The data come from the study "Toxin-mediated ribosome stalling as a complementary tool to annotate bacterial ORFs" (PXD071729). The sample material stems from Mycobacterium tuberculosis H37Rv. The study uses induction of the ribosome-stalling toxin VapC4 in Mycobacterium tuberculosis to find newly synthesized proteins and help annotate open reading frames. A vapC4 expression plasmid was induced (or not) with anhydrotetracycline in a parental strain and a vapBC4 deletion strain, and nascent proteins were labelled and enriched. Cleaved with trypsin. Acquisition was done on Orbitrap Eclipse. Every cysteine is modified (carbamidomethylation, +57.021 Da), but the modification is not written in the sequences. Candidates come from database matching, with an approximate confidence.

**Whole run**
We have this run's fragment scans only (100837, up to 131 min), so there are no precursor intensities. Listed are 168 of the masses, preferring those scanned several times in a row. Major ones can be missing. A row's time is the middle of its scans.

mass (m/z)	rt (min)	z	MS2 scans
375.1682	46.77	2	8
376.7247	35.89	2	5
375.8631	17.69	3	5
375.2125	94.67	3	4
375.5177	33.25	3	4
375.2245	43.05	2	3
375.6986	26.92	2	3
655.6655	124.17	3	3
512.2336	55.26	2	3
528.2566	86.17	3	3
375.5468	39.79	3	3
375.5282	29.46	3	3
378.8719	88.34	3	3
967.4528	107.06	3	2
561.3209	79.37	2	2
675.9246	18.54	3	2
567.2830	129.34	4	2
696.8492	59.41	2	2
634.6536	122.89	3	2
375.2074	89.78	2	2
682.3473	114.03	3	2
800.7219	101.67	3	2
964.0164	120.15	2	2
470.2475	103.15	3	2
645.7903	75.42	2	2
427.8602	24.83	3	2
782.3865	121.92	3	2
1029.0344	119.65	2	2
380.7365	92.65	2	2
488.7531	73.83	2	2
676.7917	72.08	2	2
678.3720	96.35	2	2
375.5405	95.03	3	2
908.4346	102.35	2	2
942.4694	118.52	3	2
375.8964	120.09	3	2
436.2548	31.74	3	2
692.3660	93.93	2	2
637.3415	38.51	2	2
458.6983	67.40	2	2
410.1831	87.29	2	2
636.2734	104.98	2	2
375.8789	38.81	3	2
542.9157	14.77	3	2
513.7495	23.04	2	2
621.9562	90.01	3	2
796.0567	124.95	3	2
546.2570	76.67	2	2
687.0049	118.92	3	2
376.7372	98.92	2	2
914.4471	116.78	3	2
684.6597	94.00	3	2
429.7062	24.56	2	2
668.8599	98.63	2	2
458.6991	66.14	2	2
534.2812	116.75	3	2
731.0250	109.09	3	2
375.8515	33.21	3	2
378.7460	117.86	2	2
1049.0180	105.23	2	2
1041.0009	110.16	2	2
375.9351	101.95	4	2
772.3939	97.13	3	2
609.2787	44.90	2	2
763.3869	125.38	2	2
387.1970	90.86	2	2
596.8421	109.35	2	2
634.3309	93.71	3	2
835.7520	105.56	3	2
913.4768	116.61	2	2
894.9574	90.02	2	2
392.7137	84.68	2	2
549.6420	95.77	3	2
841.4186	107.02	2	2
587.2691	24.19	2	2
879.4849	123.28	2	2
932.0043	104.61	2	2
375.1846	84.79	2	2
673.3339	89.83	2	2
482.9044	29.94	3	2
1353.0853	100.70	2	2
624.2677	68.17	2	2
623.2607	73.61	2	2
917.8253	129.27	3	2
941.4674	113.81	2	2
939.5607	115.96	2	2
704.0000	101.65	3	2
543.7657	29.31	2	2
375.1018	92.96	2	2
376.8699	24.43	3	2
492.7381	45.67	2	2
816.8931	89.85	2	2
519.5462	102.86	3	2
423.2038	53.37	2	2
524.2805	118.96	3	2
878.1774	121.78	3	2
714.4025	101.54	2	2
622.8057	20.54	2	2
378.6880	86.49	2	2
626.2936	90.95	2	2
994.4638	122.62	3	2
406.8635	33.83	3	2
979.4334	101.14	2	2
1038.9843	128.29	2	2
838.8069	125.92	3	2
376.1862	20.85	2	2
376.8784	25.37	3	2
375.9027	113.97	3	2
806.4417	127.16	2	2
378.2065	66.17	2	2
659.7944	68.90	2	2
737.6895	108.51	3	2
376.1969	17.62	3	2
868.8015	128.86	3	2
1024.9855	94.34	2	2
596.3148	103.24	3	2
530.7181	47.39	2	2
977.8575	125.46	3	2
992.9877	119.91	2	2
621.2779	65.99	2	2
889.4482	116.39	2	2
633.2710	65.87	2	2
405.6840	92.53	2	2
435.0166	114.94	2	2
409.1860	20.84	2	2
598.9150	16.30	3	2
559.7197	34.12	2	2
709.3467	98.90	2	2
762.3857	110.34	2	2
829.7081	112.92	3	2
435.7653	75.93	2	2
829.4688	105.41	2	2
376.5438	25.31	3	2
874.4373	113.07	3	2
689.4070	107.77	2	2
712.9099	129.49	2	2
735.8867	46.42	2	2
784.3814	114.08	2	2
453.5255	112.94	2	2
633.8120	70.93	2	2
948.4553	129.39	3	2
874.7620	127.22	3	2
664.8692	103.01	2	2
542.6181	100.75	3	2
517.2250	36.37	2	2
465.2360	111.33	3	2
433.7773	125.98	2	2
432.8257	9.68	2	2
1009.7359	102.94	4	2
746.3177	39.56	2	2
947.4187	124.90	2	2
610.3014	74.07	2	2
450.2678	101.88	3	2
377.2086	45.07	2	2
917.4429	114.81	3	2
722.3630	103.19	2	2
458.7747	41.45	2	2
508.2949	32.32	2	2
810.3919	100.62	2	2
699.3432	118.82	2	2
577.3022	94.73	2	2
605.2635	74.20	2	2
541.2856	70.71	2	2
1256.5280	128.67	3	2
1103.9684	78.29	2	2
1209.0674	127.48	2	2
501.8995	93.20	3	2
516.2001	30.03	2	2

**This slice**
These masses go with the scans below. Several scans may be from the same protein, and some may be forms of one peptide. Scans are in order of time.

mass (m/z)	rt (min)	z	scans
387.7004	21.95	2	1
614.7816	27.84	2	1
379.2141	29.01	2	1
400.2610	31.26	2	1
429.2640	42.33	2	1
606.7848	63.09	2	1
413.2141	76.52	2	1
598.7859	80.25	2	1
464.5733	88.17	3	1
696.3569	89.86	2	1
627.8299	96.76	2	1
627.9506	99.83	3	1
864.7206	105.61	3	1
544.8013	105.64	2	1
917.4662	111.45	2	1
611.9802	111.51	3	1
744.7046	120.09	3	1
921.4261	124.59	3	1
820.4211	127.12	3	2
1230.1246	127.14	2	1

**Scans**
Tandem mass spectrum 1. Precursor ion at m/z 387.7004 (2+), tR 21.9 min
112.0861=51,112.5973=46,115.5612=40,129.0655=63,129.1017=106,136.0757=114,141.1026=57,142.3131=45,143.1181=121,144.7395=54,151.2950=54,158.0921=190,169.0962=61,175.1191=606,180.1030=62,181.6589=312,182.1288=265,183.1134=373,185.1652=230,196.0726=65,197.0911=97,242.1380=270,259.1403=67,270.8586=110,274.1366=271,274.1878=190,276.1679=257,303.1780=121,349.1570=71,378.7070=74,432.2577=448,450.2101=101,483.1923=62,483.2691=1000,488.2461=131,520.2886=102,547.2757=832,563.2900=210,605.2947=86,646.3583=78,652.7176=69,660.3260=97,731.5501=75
Peak annotations: R-NH3 immonium = 112.09; b(2) = 129.07; y(1)-NH3 = 158.09; y(1) = 175.12; y(4)-CH4SO^2+ = 242.14; y(4)^2+ = 274.14; y(2) = 303.18; y(3) = 450.21; y(4)-CH4SO = 483.27
Candidate peptides: {"AGVPM[Oxidation]QR": "very high"}

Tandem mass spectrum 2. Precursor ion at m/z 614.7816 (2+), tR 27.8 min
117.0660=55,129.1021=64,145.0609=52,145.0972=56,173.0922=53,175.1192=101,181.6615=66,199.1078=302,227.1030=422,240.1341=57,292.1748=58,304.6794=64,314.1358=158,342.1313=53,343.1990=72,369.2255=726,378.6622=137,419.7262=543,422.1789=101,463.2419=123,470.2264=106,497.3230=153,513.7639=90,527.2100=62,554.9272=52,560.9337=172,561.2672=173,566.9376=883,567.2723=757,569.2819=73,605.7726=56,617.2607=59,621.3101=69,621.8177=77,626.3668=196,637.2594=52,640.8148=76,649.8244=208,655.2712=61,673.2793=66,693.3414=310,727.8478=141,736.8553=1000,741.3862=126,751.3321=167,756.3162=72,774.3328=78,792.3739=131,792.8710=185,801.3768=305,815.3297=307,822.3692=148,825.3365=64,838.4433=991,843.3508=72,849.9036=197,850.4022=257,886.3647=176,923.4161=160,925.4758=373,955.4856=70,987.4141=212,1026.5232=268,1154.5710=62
Peak annotations: y(1)-H2O = 129.10; b(4) = 343.20; parent-H2O^2+ = 605.77; y(7)-CH4SO = 751.33; y(7) = 815.33; y(8)-CH4SO = 822.37; y(8) = 886.36; y(9)-CH4SO = 923.42; y(9) = 987.41
Candidate peptides: {"AGITAGM[Oxidation]SM[Oxidation]TEK": "high"}
Apparently also in the isolation window: GSPESSGSQTSPDEKPPR (3+), giving b(2) = 145.06; y(1) = 175.12; y(3) = 369.23; y(4) = 497.32; y(5) = 626.37; y(6) = 741.39; y(7) = 838.44; y(8) = 925.48; y(9) = 1026.52

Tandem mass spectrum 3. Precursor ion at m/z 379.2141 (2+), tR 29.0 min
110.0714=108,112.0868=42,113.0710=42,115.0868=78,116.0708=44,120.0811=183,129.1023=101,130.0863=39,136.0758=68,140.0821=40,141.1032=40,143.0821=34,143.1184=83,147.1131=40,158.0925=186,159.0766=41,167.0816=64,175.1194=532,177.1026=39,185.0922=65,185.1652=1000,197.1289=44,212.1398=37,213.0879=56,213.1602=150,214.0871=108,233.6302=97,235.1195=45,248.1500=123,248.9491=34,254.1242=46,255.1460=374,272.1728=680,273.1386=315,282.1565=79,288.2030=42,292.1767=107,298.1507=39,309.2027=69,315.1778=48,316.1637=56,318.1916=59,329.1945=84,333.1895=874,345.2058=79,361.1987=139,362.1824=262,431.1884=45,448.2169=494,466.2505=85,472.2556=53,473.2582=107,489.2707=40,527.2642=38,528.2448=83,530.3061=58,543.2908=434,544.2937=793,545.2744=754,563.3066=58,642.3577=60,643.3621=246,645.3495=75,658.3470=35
Peak annotations: R-NH3 immonium = 112.09; y(1)-NH3 = 158.09; internal GT = 159.08; y(1) = 175.12; internal PD-CO = 185.09; a(2) = 185.17; internal PD = 213.09; b(2) = 213.16; y(5)^2+ = 273.14; y(3)-H2O = 315.18; y(3)-NH3 = 316.16; y(3) = 333.19; y(4)-NH3 = 431.19; y(4) = 448.22; y(5)-H2O = 527.26; y(5)-NH3 = 528.24; y(5) = 545.27
Candidate peptides: {"VLPDGTR": "very high"}

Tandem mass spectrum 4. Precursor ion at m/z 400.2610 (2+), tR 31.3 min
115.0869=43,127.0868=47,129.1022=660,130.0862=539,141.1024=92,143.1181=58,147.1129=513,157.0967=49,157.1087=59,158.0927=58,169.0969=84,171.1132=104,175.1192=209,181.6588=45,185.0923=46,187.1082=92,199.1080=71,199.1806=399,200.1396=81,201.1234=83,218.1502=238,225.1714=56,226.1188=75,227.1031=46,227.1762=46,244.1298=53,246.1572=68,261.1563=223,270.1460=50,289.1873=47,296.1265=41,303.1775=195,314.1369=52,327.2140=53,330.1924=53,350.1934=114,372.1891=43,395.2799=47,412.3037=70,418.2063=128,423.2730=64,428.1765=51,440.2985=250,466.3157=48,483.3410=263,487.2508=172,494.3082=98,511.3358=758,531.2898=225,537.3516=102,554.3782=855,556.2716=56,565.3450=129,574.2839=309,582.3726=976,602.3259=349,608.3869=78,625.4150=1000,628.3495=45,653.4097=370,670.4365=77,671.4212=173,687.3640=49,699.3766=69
Peak annotations: y(1)-H2O = 129.10; y(1)-NH3 = 130.09; y(1) = 147.11; y(2)-H2O = 200.14; y(2)-NH3 = 201.12; y(2) = 218.15; y(3) = 289.19; b(3) = 327.21; a(4) = 412.30; b(4)-NH3 = 423.27; b(4) = 440.30; a(5) = 483.34; b(5)-NH3 = 494.31; b(5) = 511.34; a(6) = 554.38; b(6)-NH3 = 565.35; b(6) = 582.37; a(7) = 625.42; b(7) = 653.41
Candidate peptides: {"RIGLAAAK": "very high"}

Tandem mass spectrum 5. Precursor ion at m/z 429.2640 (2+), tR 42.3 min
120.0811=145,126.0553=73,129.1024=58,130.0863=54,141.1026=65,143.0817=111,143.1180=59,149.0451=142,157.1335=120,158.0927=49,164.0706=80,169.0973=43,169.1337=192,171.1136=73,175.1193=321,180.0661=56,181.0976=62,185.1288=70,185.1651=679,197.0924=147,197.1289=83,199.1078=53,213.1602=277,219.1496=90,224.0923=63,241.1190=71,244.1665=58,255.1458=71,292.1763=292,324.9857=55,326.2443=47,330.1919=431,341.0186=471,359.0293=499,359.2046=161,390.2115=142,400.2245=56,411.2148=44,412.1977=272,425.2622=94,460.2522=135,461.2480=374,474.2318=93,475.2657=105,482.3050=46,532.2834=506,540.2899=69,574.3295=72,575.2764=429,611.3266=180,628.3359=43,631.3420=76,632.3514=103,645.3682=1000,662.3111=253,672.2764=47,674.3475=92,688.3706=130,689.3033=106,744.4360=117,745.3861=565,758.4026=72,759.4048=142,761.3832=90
Peak annotations: y(1)-NH3 = 158.09; y(1) = 175.12; a(2) = 185.17; b(2) = 213.16; b(3) = 326.24; y(4) = 390.21; y(5) = 461.25; y(6) = 532.28; y(7)-NH3 = 628.34; y(7) = 645.37; y(8) = 744.44
Candidate peptides: {"IVLAAGGTR": "very high"}
Apparently also in the isolation window: IGITDSPR (2+), giving b(2) = 171.11; y(3) = 359.20; y(4) = 474.23; y(5) = 575.28; y(7) = 745.39

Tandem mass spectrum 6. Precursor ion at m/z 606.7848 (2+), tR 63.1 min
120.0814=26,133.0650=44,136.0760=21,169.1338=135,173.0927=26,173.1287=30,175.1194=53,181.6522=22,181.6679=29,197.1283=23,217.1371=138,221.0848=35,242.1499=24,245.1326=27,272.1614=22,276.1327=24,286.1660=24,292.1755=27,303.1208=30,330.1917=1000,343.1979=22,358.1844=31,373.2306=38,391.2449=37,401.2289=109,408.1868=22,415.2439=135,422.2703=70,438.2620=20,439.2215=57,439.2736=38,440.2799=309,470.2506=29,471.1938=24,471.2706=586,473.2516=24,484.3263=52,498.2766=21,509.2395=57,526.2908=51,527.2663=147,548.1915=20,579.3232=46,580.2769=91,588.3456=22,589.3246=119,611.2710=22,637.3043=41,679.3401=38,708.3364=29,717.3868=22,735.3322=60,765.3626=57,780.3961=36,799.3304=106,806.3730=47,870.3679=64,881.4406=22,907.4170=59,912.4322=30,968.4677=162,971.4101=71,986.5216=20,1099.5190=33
Against scan 2, the neutral mass is about 15.99 Da lighter. The peaks in common include scan 2's b(4). Shifted by that mass: scan 2's y(7) to 799.33, y(8) to 870.37, y(9) to 971.41.
Peak annotations: b(3) = 242.15; b(4) = 343.20; y(5) = 611.27; y(7)-CH4SO = 735.33; y(7) = 799.33; y(8)-CH4SO = 806.37; y(8) = 870.37; y(9)-CH4SO = 907.42; y(9) = 971.41
Candidate peptides: {"AGITAGMSM[Oxidation]TEK": "high"}

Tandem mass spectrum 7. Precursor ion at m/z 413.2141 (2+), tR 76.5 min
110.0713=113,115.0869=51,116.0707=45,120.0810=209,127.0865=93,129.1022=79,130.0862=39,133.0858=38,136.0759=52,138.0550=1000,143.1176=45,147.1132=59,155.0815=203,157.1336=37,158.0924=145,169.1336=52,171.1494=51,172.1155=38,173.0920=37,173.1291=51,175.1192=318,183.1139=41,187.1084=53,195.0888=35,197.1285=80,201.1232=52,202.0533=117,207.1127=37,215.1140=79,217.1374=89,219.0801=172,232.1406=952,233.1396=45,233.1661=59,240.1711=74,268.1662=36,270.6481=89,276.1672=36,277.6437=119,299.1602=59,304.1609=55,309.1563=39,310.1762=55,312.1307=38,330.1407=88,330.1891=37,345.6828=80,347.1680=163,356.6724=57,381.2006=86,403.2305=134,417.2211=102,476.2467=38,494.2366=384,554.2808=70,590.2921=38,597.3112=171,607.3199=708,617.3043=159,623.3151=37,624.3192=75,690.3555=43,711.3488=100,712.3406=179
Peak annotations: H immonium = 110.07; y(1)-NH3 = 158.09; y(1) = 175.12; a(2) = 201.12; y(4)^2+ = 270.65; y(5)^2+ = 299.16; y(2) = 304.16; y(6)^2+ = 356.67; y(3) = 403.23; y(5) = 597.31; y(6) = 712.34
Candidate peptides: {"LDGHVER": "very high"}

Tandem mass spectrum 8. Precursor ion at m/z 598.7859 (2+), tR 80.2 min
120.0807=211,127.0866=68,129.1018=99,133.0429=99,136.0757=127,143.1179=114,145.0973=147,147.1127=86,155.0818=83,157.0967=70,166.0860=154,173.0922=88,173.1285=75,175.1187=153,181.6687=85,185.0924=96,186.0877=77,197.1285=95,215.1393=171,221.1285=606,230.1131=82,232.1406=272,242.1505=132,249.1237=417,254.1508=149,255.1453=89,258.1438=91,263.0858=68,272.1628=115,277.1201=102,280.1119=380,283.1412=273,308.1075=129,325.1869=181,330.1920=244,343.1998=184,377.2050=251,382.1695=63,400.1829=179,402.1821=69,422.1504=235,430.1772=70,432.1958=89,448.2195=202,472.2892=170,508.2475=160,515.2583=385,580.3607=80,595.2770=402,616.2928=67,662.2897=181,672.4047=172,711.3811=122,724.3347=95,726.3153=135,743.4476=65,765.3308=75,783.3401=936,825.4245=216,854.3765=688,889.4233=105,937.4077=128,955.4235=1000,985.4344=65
Relative to scan 6, the neutral mass is about 16.00 Da lighter. The peaks in common include scan 6's b(3) and b(4). Shifted by that mass: scan 6's y(5) to 595.28, y(7) to 783.34, y(8) to 854.38, y(9) to 955.42.
Peak annotations: y(1)-H2O = 129.10; y(1) = 147.11; internal TAG = 230.11; b(3) = 242.15; internal GIT-H2O = 254.15; y(2)-H2O = 258.14; internal GIT = 272.16; b(4)-H2O = 325.19; b(4) = 343.20; y(3) = 377.21; y(4) = 508.25; y(5) = 595.28; y(6) = 726.32; y(7)-H2O = 765.33; y(7) = 783.34; y(8) = 854.38; y(9)-H2O = 937.41; y(9) = 955.42
Candidate peptides: {"AGITAGMSMTEK": "very high"}
Apparently also in the isolation window: CFNIM[Oxidation]PADGR (2+), giving y(1) = 175.12; y(2) = 232.14; b(2) = 308.11; b(3) = 422.15; y(5) = 515.26; y(6) = 662.29; y(8) = 889.42

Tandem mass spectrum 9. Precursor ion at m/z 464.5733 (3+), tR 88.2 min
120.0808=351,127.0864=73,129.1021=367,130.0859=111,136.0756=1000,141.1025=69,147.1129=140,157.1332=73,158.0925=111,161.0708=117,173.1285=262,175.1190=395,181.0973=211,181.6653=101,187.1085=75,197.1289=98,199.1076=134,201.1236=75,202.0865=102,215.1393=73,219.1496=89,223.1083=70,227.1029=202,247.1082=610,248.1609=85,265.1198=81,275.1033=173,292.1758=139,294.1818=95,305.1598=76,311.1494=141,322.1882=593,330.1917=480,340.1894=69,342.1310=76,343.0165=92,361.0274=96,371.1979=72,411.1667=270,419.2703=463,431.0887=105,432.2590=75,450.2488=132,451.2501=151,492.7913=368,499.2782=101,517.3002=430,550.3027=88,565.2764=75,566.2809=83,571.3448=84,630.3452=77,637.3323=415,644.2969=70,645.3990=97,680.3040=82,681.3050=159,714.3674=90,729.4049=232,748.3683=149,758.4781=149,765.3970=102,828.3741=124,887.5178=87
Peak annotations: y(1)-H2O = 129.10; y(1)-NH3 = 130.09; Y immonium = 136.08; y(1) = 147.11; y(2) = 248.16; a(2) = 265.12; b(2)-H2O = 275.10; internal PEL = 340.19; internal DPE = 342.13; y(9)^2+ = 492.79; y(5) = 517.30; y(10)^2+ = 550.30; y(6) = 645.40; y(7) = 758.48; y(8) = 887.52
Candidate peptides: {"EYDPELKPATTK": "very high"}

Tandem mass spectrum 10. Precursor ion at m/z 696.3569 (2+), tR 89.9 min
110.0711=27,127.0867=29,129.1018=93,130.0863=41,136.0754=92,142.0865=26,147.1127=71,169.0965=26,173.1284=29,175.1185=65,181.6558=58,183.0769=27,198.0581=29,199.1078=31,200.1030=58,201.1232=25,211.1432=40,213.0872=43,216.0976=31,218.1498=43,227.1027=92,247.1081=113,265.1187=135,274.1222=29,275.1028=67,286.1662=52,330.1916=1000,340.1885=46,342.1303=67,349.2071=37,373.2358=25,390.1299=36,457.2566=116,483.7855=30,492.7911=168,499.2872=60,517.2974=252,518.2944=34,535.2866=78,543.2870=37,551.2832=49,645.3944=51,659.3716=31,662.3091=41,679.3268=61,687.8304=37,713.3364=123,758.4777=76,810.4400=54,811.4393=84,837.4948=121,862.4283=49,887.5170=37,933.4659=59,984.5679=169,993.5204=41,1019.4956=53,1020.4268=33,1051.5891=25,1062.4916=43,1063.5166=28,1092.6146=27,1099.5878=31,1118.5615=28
Same neutral mass as scan 9, at another charge, but 2 min later. Shared peaks include that scan's y(1), y(5), y(6), y(7), y(8) and y(9)^2+.
Peak annotations: y(1)-H2O = 129.10; y(1)-NH3 = 130.09; Y immonium = 136.08; y(1) = 147.11; a(2) = 265.12; b(2)-H2O = 275.10; internal PEL = 340.19; internal DPE = 342.13; y(3) = 349.21; b(3)-H2O = 390.13; y(9)-H2O^2+ = 483.79; y(9)^2+ = 492.79; y(5)-H2O = 499.29; y(5) = 517.30; y(6) = 645.39; y(7) = 758.48; y(8) = 887.52; y(9) = 984.57; y(10) = 1099.59
Candidate peptides: {"EYDPELKPATTK": "very high"}

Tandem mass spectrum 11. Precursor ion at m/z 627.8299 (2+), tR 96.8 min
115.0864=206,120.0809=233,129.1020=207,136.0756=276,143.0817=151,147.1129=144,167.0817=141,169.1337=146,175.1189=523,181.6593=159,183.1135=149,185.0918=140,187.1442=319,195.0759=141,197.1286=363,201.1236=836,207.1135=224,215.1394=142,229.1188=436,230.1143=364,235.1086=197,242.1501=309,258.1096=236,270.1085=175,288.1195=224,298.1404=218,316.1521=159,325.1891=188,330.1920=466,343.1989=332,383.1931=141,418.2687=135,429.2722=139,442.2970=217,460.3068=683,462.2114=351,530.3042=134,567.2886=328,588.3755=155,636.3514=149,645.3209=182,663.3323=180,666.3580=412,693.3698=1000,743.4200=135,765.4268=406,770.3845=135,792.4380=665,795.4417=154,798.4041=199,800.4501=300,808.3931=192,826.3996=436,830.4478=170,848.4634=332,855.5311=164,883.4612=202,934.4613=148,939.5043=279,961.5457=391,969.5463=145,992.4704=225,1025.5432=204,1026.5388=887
Peak annotations: F immonium = 120.08; Y immonium = 136.08; y(1) = 175.12; a(2) = 201.12; b(2) = 229.12; b(3)-H2O = 298.14; b(3) = 316.15; y(5) = 636.35; y(6) = 693.37; y(7) = 792.44; b(9)-H2O = 934.46; y(8) = 939.50; y(9) = 1026.54
Candidate peptides: {"VESFVGYVAQR": "very high"}

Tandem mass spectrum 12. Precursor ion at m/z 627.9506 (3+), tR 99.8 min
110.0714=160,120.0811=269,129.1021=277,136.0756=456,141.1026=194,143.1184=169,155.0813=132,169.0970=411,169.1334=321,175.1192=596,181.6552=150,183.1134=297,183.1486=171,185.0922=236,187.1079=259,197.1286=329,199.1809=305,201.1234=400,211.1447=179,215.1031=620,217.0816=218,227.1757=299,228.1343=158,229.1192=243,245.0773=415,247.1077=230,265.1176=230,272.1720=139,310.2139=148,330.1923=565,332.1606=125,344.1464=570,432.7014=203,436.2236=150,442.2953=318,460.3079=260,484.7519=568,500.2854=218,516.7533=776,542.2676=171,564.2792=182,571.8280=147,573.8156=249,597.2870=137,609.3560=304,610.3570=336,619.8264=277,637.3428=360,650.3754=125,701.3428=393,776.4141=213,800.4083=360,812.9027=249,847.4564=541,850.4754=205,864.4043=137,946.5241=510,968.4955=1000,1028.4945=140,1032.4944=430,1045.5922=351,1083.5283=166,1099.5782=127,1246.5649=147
Peak annotations: H immonium = 110.07; Y immonium = 136.08; y(1) = 175.12; a(2) = 187.11; b(2) = 215.10; internal PAY = 332.16; b(3) = 344.15; y(6)^2+ = 432.70; y(8)-CH4SO^2+ = 484.75; y(4)-CH4SO = 500.29; y(8)^2+ = 516.75; y(4) = 564.28; y(5)-CH4SO = 637.34; y(5) = 701.34; y(6)-CH4SO = 800.41; y(6) = 864.40; y(8)-CH4SO = 968.50; y(8) = 1032.49; y(9)-CH4SO = 1083.53
Candidate peptides: {"VDEVEYDPAYHELM[Oxidation]R": "very high"}
Apparently also in the isolation window: LPVVASVTNLDK (2+), giving b(2) = 211.14; b(3) = 310.21; y(7) = 776.41; y(8) = 847.46; y(9) = 946.52; y(10) = 1045.59

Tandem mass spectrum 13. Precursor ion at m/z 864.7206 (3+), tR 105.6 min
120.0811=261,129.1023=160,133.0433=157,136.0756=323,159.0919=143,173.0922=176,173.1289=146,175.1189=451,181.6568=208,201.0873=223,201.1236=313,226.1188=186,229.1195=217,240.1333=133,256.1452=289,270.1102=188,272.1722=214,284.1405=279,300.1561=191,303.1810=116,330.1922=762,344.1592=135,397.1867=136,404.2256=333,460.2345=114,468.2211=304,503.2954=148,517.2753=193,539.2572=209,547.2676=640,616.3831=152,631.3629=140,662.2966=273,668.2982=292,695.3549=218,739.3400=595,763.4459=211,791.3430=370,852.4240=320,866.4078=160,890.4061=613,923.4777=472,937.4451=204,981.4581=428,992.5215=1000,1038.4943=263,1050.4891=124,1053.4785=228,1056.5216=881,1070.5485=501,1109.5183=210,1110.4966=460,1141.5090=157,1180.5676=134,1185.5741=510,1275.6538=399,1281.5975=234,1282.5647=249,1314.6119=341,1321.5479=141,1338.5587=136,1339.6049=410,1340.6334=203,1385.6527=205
Peak annotations: C(cam) immonium = 133.04; Y immonium = 136.08; y(1) = 175.12; y(2) = 272.17; b(4) = 397.19; y(4) = 460.23; b(5) = 468.22; b(6) = 539.26; y(5) = 547.27; y(6) = 662.30; b(7) = 668.30; b(8) = 739.34; y(7) = 791.34; b(9) = 852.42; y(8) = 890.41; b(10) = 981.46; y(9) = 1053.48; y(10) = 1110.50; b(11) = 1141.51; y(13)-NH3 = 1321.55; y(13) = 1338.56
Candidate peptides: {"STAHAAEALECLGGNGYVEDSGMPR": "very high"}
Apparently also in the isolation window: VTGSAEDFCFLVTQR (2+), giving b(2) = 201.12; y(2) = 303.18; y(3) = 404.23; y(4) = 503.30; y(5) = 616.38; y(6) = 763.45; y(7) = 923.48; y(8) = 1070.55; y(9) = 1185.57; y(10) = 1314.61; y(11) = 1385.65

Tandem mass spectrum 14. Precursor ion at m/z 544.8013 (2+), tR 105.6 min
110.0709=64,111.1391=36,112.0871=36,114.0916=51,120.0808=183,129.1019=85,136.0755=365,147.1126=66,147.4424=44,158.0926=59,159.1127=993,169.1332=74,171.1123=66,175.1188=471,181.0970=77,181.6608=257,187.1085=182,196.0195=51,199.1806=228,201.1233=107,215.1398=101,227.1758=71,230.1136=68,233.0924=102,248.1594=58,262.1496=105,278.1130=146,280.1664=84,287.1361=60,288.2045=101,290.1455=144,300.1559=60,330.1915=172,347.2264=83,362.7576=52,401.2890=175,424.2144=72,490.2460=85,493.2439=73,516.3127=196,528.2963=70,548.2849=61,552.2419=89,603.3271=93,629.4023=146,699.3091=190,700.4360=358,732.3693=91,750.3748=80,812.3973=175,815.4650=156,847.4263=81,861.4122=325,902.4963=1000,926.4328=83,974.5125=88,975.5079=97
Peak annotations: R-NH3 immonium = 112.09; y(1)-NH3 = 158.09; a(2) = 159.11; y(1) = 175.12; b(2) = 187.11; y(2) = 288.20; internal DAL = 300.16; y(3) = 401.29; y(4) = 516.31; y(5) = 629.40; y(6) = 700.44; y(7) = 815.47; y(8) = 902.50
Candidate peptides: {"SVSDALDILR": "very high"}
Apparently also in the isolation window: LIEELWER (2+), giving b(2) = 227.18; y(3) = 490.25; y(4) = 603.33; y(5) = 732.37; y(6) = 861.41

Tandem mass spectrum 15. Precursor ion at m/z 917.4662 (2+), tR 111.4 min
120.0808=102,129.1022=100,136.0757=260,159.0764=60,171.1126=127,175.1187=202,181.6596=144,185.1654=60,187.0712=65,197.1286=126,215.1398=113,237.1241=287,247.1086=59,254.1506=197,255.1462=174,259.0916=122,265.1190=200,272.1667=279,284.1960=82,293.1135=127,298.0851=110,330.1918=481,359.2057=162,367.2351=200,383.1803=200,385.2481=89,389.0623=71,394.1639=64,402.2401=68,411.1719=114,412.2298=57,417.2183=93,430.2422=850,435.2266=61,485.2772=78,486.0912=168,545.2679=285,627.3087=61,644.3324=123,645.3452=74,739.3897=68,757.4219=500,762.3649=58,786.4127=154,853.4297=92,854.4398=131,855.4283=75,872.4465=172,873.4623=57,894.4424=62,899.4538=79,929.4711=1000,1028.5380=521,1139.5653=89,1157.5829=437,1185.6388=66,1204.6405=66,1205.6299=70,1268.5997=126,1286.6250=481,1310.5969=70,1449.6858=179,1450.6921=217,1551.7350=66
Peak annotations: Y immonium = 136.08; internal AS = 159.08; b(2) = 171.11; y(1) = 175.12; internal DA = 187.07; internal LT-H2O = 197.13; internal LT = 215.14; internal TY-CO = 237.12; internal TY-H2O = 247.11; y(2)-NH3 = 255.15; internal EE = 259.09; internal TY = 265.12; b(3) = 284.20; internal YE = 293.11; y(3) = 359.21; b(4)-H2O = 367.24; b(4) = 385.25; internal TYE = 394.16; y(4)-H2O = 412.23; y(4) = 430.24; internal GLTY = 435.23; y(5) = 545.27; y(6)-NH3 = 627.31; y(6) = 644.33; y(7) = 757.42; y(8)-H2O = 854.44; y(8)-NH3 = 855.43; y(8) = 872.45; y(9) = 929.47; y(10) = 1028.54; y(11)-H2O = 1139.57; y(11) = 1157.58; y(12)-H2O = 1268.60; y(12) = 1286.63; y(13) = 1449.69; y(13) M+1 = 1450.69
Candidate peptides: {"LGLTYEEVGDIVDASPR": "very high"}

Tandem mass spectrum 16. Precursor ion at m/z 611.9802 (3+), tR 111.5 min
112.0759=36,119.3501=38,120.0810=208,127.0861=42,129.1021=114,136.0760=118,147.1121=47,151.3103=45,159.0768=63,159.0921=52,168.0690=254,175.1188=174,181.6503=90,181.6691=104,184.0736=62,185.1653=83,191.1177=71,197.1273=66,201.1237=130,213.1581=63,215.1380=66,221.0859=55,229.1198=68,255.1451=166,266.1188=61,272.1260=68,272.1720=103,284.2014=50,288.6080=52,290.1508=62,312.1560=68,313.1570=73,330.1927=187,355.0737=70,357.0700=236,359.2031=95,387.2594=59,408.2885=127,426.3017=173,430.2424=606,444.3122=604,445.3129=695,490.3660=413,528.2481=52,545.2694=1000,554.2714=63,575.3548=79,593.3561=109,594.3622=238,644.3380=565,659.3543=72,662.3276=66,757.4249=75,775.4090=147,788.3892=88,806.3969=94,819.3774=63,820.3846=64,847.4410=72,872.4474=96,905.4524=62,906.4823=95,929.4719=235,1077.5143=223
Same neutral mass as scan 15, at another charge and at about the same time. The peaks in common include scan 15's y(1), y(3), y(4), y(5), y(6), y(7), y(8) and y(9).
Peak annotations: Y immonium = 136.08; y(1) = 175.12; y(2)-NH3 = 255.15; internal VGD = 272.13; y(2) = 272.17; b(3) = 284.20; y(3) = 359.20; y(4) = 430.24; y(5)-NH3 = 528.25; y(5) = 545.27; y(6) = 644.34; y(7) = 757.42; b(7)-H2O = 788.39; b(7) = 806.40; y(8) = 872.45; y(9) = 929.47; b(10) = 1077.51
Candidate peptides: {"LGLTYEEVGDIVDASPR": "very high"}

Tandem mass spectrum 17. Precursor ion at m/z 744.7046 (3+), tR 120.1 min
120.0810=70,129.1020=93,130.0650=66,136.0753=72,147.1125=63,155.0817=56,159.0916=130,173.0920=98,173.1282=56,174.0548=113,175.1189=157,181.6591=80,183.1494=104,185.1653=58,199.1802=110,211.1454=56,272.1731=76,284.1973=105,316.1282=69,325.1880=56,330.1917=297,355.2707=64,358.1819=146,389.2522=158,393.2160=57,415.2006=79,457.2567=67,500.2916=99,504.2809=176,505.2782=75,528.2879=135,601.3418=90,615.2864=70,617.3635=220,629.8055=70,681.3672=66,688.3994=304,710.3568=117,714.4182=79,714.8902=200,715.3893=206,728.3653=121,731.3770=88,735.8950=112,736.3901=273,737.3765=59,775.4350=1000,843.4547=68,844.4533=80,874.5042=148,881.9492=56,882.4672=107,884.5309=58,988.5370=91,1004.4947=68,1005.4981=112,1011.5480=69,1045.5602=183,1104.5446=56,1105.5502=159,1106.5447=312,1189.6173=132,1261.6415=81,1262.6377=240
Peak annotations: W immonium = 159.09; a(2) = 173.09; y(1) = 175.12; internal GSGN = 316.13; internal PLM[Oxidation] = 358.18; y(3) = 389.25; b(4)-H2O = 393.22; internal PLM[Oxidation]G = 415.20; y(4) = 504.28; internal PLM[Oxidation]GI = 528.29; b(6) = 615.29; y(5) = 617.36; y(6) = 688.40; b(7)-H2O = 710.36; b(7) = 728.37; y(7) = 775.44; y(8) = 874.50; y(9) = 988.54; y(10) = 1045.56; y(12) = 1189.62
Candidate peptides: {"EAPLM[Oxidation]GIWEGSGNVSALDTLR": "very high"}

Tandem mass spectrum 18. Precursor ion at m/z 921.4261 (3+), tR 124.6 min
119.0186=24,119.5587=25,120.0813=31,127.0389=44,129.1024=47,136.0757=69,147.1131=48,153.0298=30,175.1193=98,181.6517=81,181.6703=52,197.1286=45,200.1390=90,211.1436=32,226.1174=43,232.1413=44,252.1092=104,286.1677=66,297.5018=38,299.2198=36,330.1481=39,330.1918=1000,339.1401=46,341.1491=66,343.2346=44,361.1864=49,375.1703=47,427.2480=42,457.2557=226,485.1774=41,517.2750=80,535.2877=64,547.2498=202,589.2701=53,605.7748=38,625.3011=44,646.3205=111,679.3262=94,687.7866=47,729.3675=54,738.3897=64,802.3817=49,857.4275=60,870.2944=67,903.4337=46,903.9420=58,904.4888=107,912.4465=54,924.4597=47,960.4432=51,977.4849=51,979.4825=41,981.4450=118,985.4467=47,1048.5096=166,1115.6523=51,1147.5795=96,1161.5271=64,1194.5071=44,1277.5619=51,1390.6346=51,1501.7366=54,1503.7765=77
Peak annotations: Y immonium = 136.08; y(1) = 175.12; y(2) = 232.14; y(3) = 361.19; y(5) = 547.25; y(6) = 646.32; y(8)-NH3 = 960.44; y(8) = 977.48; b(10) = 981.45; y(9) = 1048.51; y(10) = 1147.58
Candidate peptides: {"LGNHANASSEVEYDGAVAW[Dioxidation]LVGEEGR": "low"}

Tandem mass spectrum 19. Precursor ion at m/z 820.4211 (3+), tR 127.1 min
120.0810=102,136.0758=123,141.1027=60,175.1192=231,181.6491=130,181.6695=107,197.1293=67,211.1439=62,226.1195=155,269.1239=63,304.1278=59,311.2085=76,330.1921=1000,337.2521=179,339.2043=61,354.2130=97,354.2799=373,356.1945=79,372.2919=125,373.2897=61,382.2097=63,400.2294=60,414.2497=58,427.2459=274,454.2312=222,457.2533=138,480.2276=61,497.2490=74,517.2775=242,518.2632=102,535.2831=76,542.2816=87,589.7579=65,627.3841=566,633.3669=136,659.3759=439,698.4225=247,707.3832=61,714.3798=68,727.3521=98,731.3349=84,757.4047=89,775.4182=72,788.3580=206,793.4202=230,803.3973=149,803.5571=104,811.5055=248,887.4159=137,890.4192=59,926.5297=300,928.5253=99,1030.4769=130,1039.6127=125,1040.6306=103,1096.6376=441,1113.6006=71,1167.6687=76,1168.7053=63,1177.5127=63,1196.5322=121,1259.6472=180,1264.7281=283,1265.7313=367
Peak annotations: Y immonium = 136.08; y(1) = 175.12; internal PAG = 226.12; internal PAGL = 339.20; b(4) = 356.19; internal PAGLD = 454.23; b(5) = 542.28; y(5) = 627.38; y(6) = 698.42; b(8) = 727.35; y(7) = 811.51; b(9) = 890.42; y(8) = 926.53; b(11)-H2O = 1030.48; y(9) = 1039.61; y(10) = 1096.64; y(11) = 1167.67; b(12)-H2O = 1177.51; y(12) = 1264.73; y(12) M+1 = 1265.73
Candidate peptides: {"LGGQWGGAYGTM[Oxidation]PAGLDLAPILER": "very high"}

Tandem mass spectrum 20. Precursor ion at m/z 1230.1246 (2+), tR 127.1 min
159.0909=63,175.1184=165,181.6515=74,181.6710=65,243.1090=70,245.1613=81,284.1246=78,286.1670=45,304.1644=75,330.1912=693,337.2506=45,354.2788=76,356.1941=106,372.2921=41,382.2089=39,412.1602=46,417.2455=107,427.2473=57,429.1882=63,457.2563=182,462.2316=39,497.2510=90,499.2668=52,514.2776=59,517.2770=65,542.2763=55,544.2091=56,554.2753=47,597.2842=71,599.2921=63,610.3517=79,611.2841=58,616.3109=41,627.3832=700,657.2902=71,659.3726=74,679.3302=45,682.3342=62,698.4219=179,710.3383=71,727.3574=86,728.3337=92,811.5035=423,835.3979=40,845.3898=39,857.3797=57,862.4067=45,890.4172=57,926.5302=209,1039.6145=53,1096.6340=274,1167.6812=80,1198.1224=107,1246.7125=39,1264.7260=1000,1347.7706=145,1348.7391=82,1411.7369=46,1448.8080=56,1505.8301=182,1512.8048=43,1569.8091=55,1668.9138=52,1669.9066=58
Same neutral mass as scan 19, at another charge and at about the same time. Recurring here: scan 19's y(5), y(6), y(7), y(8), y(9), y(10), y(11) and y(12).
Peak annotations: W immonium = 159.09; y(1) = 175.12; internal GGQ = 243.11; y(2) = 304.16; b(4) = 356.19; y(3) = 417.25; internal GGQW = 429.19; a(5) = 514.28; b(5) = 542.28; b(6) = 599.29; y(5)-NH3 = 610.35; y(5) = 627.38; y(6) = 698.42; b(8)-NH3 = 710.34; b(8) = 727.36; y(7) = 811.50; b(9) = 890.42; y(8) = 926.53; y(9) = 1039.61; y(10) = 1096.63; y(11) = 1167.68; parent-CH4SO^2+ = 1198.12; y(12)-H2O = 1246.71; y(12) = 1264.73; y(13)-CH4SO = 1347.77; y(13) = 1411.74; y(14)-CH4SO = 1448.81; y(15)-CH4SO = 1505.83; y(14) = 1512.80; y(15) = 1569.81
Candidate peptides: {"LGGQWGGAYGTM[Oxidation]PAGLDLAPILER": "very high"}

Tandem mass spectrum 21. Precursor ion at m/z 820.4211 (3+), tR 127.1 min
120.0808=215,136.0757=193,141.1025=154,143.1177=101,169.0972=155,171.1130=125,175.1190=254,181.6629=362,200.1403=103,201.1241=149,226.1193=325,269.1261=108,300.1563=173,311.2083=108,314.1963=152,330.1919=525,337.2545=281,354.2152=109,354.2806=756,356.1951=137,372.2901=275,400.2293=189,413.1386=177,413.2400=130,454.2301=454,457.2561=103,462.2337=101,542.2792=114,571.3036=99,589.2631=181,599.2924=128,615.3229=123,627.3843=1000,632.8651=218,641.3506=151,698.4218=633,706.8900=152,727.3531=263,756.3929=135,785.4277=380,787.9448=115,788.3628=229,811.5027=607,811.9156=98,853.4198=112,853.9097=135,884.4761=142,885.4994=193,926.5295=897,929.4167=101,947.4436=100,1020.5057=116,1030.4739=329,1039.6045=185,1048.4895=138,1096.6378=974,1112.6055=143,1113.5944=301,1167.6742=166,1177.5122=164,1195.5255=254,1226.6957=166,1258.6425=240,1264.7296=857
The same precursor as scan 19 and at about the same time. The peaks in common include scan 19's y(5), y(6), y(7), y(8), y(9), y(10), y(11) and y(12).
Peak annotations: Y immonium = 136.08; internal PA-CO = 141.10; a(2) = 143.12; internal PA = 169.10; b(2) = 171.11; y(1) = 175.12; a(3) = 200.14; internal PAG = 226.12; internal DLA = 300.16; y(5)^2+ = 314.20; b(4) = 356.20; internal LDLA = 413.24; internal PAGLD = 454.23; b(5) = 542.28; a(6) = 571.30; b(6) = 599.29; y(5) = 627.38; y(12)^2+ = 632.87; y(6) = 698.42; b(8) = 727.35; y(15)^2+ = 785.43; y(7) = 811.50; y(8) = 926.53; b(10)-H2O = 929.42; b(10) = 947.44; b(11)-H2O = 1030.47; y(9) = 1039.60; b(11) = 1048.49; y(10) = 1096.64; y(11) = 1167.67; b(12)-H2O = 1177.51; b(12) = 1195.53; y(12) = 1264.73
Candidate peptides: {"LGGQWGGAYGTM[Oxidation]PAGLDLAPILER": "very high"}

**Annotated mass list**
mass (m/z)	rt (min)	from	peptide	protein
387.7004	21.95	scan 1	AGVPM[Oxidation]QR	apeB (or a close relative)
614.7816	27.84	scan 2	AGITAGM[Oxidation]SM[Oxidation]TEK	fadE8
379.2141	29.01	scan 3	VLPDGTR	fadE8
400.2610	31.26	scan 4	RIGLAAAK	fadE8
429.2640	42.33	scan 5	IVLAAGGTR	apeB
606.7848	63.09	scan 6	AGITAGMSM[Oxidation]TEK	fadE8
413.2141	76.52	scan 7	LDGHVER	fadE8
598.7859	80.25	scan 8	AGITAGMSMTEK	fadE8
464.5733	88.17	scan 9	EYDPELKPATTK	fadE8
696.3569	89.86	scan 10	EYDPELKPATTK	fadE8
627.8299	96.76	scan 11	VESFVGYVAQR	apeB
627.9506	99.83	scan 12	VDEVEYDPAYHELM[Oxidation]R	fadE8
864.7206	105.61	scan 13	STAHAAEALECLGGNGYVEDSGMPR	fadE8
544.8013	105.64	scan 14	SVSDALDILR	rplV
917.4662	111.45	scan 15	LGLTYEEVGDIVDASPR	mbcA
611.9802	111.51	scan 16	LGLTYEEVGDIVDASPR	mbcA
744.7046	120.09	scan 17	EAPLM[Oxidation]GIWEGSGNVSALDTLR	fadE8
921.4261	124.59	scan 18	LGNHANASSEVEYDGAVAW[Dioxidation]LVGEEGR (only a guess)	fadE8, if the peptide is right
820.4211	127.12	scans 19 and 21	LGGQWGGAYGTM[Oxidation]PAGLDLAPILER	fadE8
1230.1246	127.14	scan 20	LGGQWGGAYGTM[Oxidation]PAGLDLAPILER	fadE8

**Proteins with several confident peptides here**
- Scans 1, 5 and 11: 3 peptides of Probable M18 family aminopeptidase 2 (apeB, P9WHT1). These scans cover residues 179-189, 286-294 and 362-368 of its 433 residues. 1 of the peptides could also come from a close relative.
- Scans 2, 3, 4, 6, 7, 8, 9, 10, 12, 13, 17, 19, 20 and 21: 9 peptides of Probable acyl-CoA dehydrogenase FadE8 (fadE8, I6X9J0). These scans cover residues 77-91, 159-182, 238-244, 372-379, 386-410, 414-434, 460-466 and 514-537 of its 542 residues. Scan 18 may belong here too.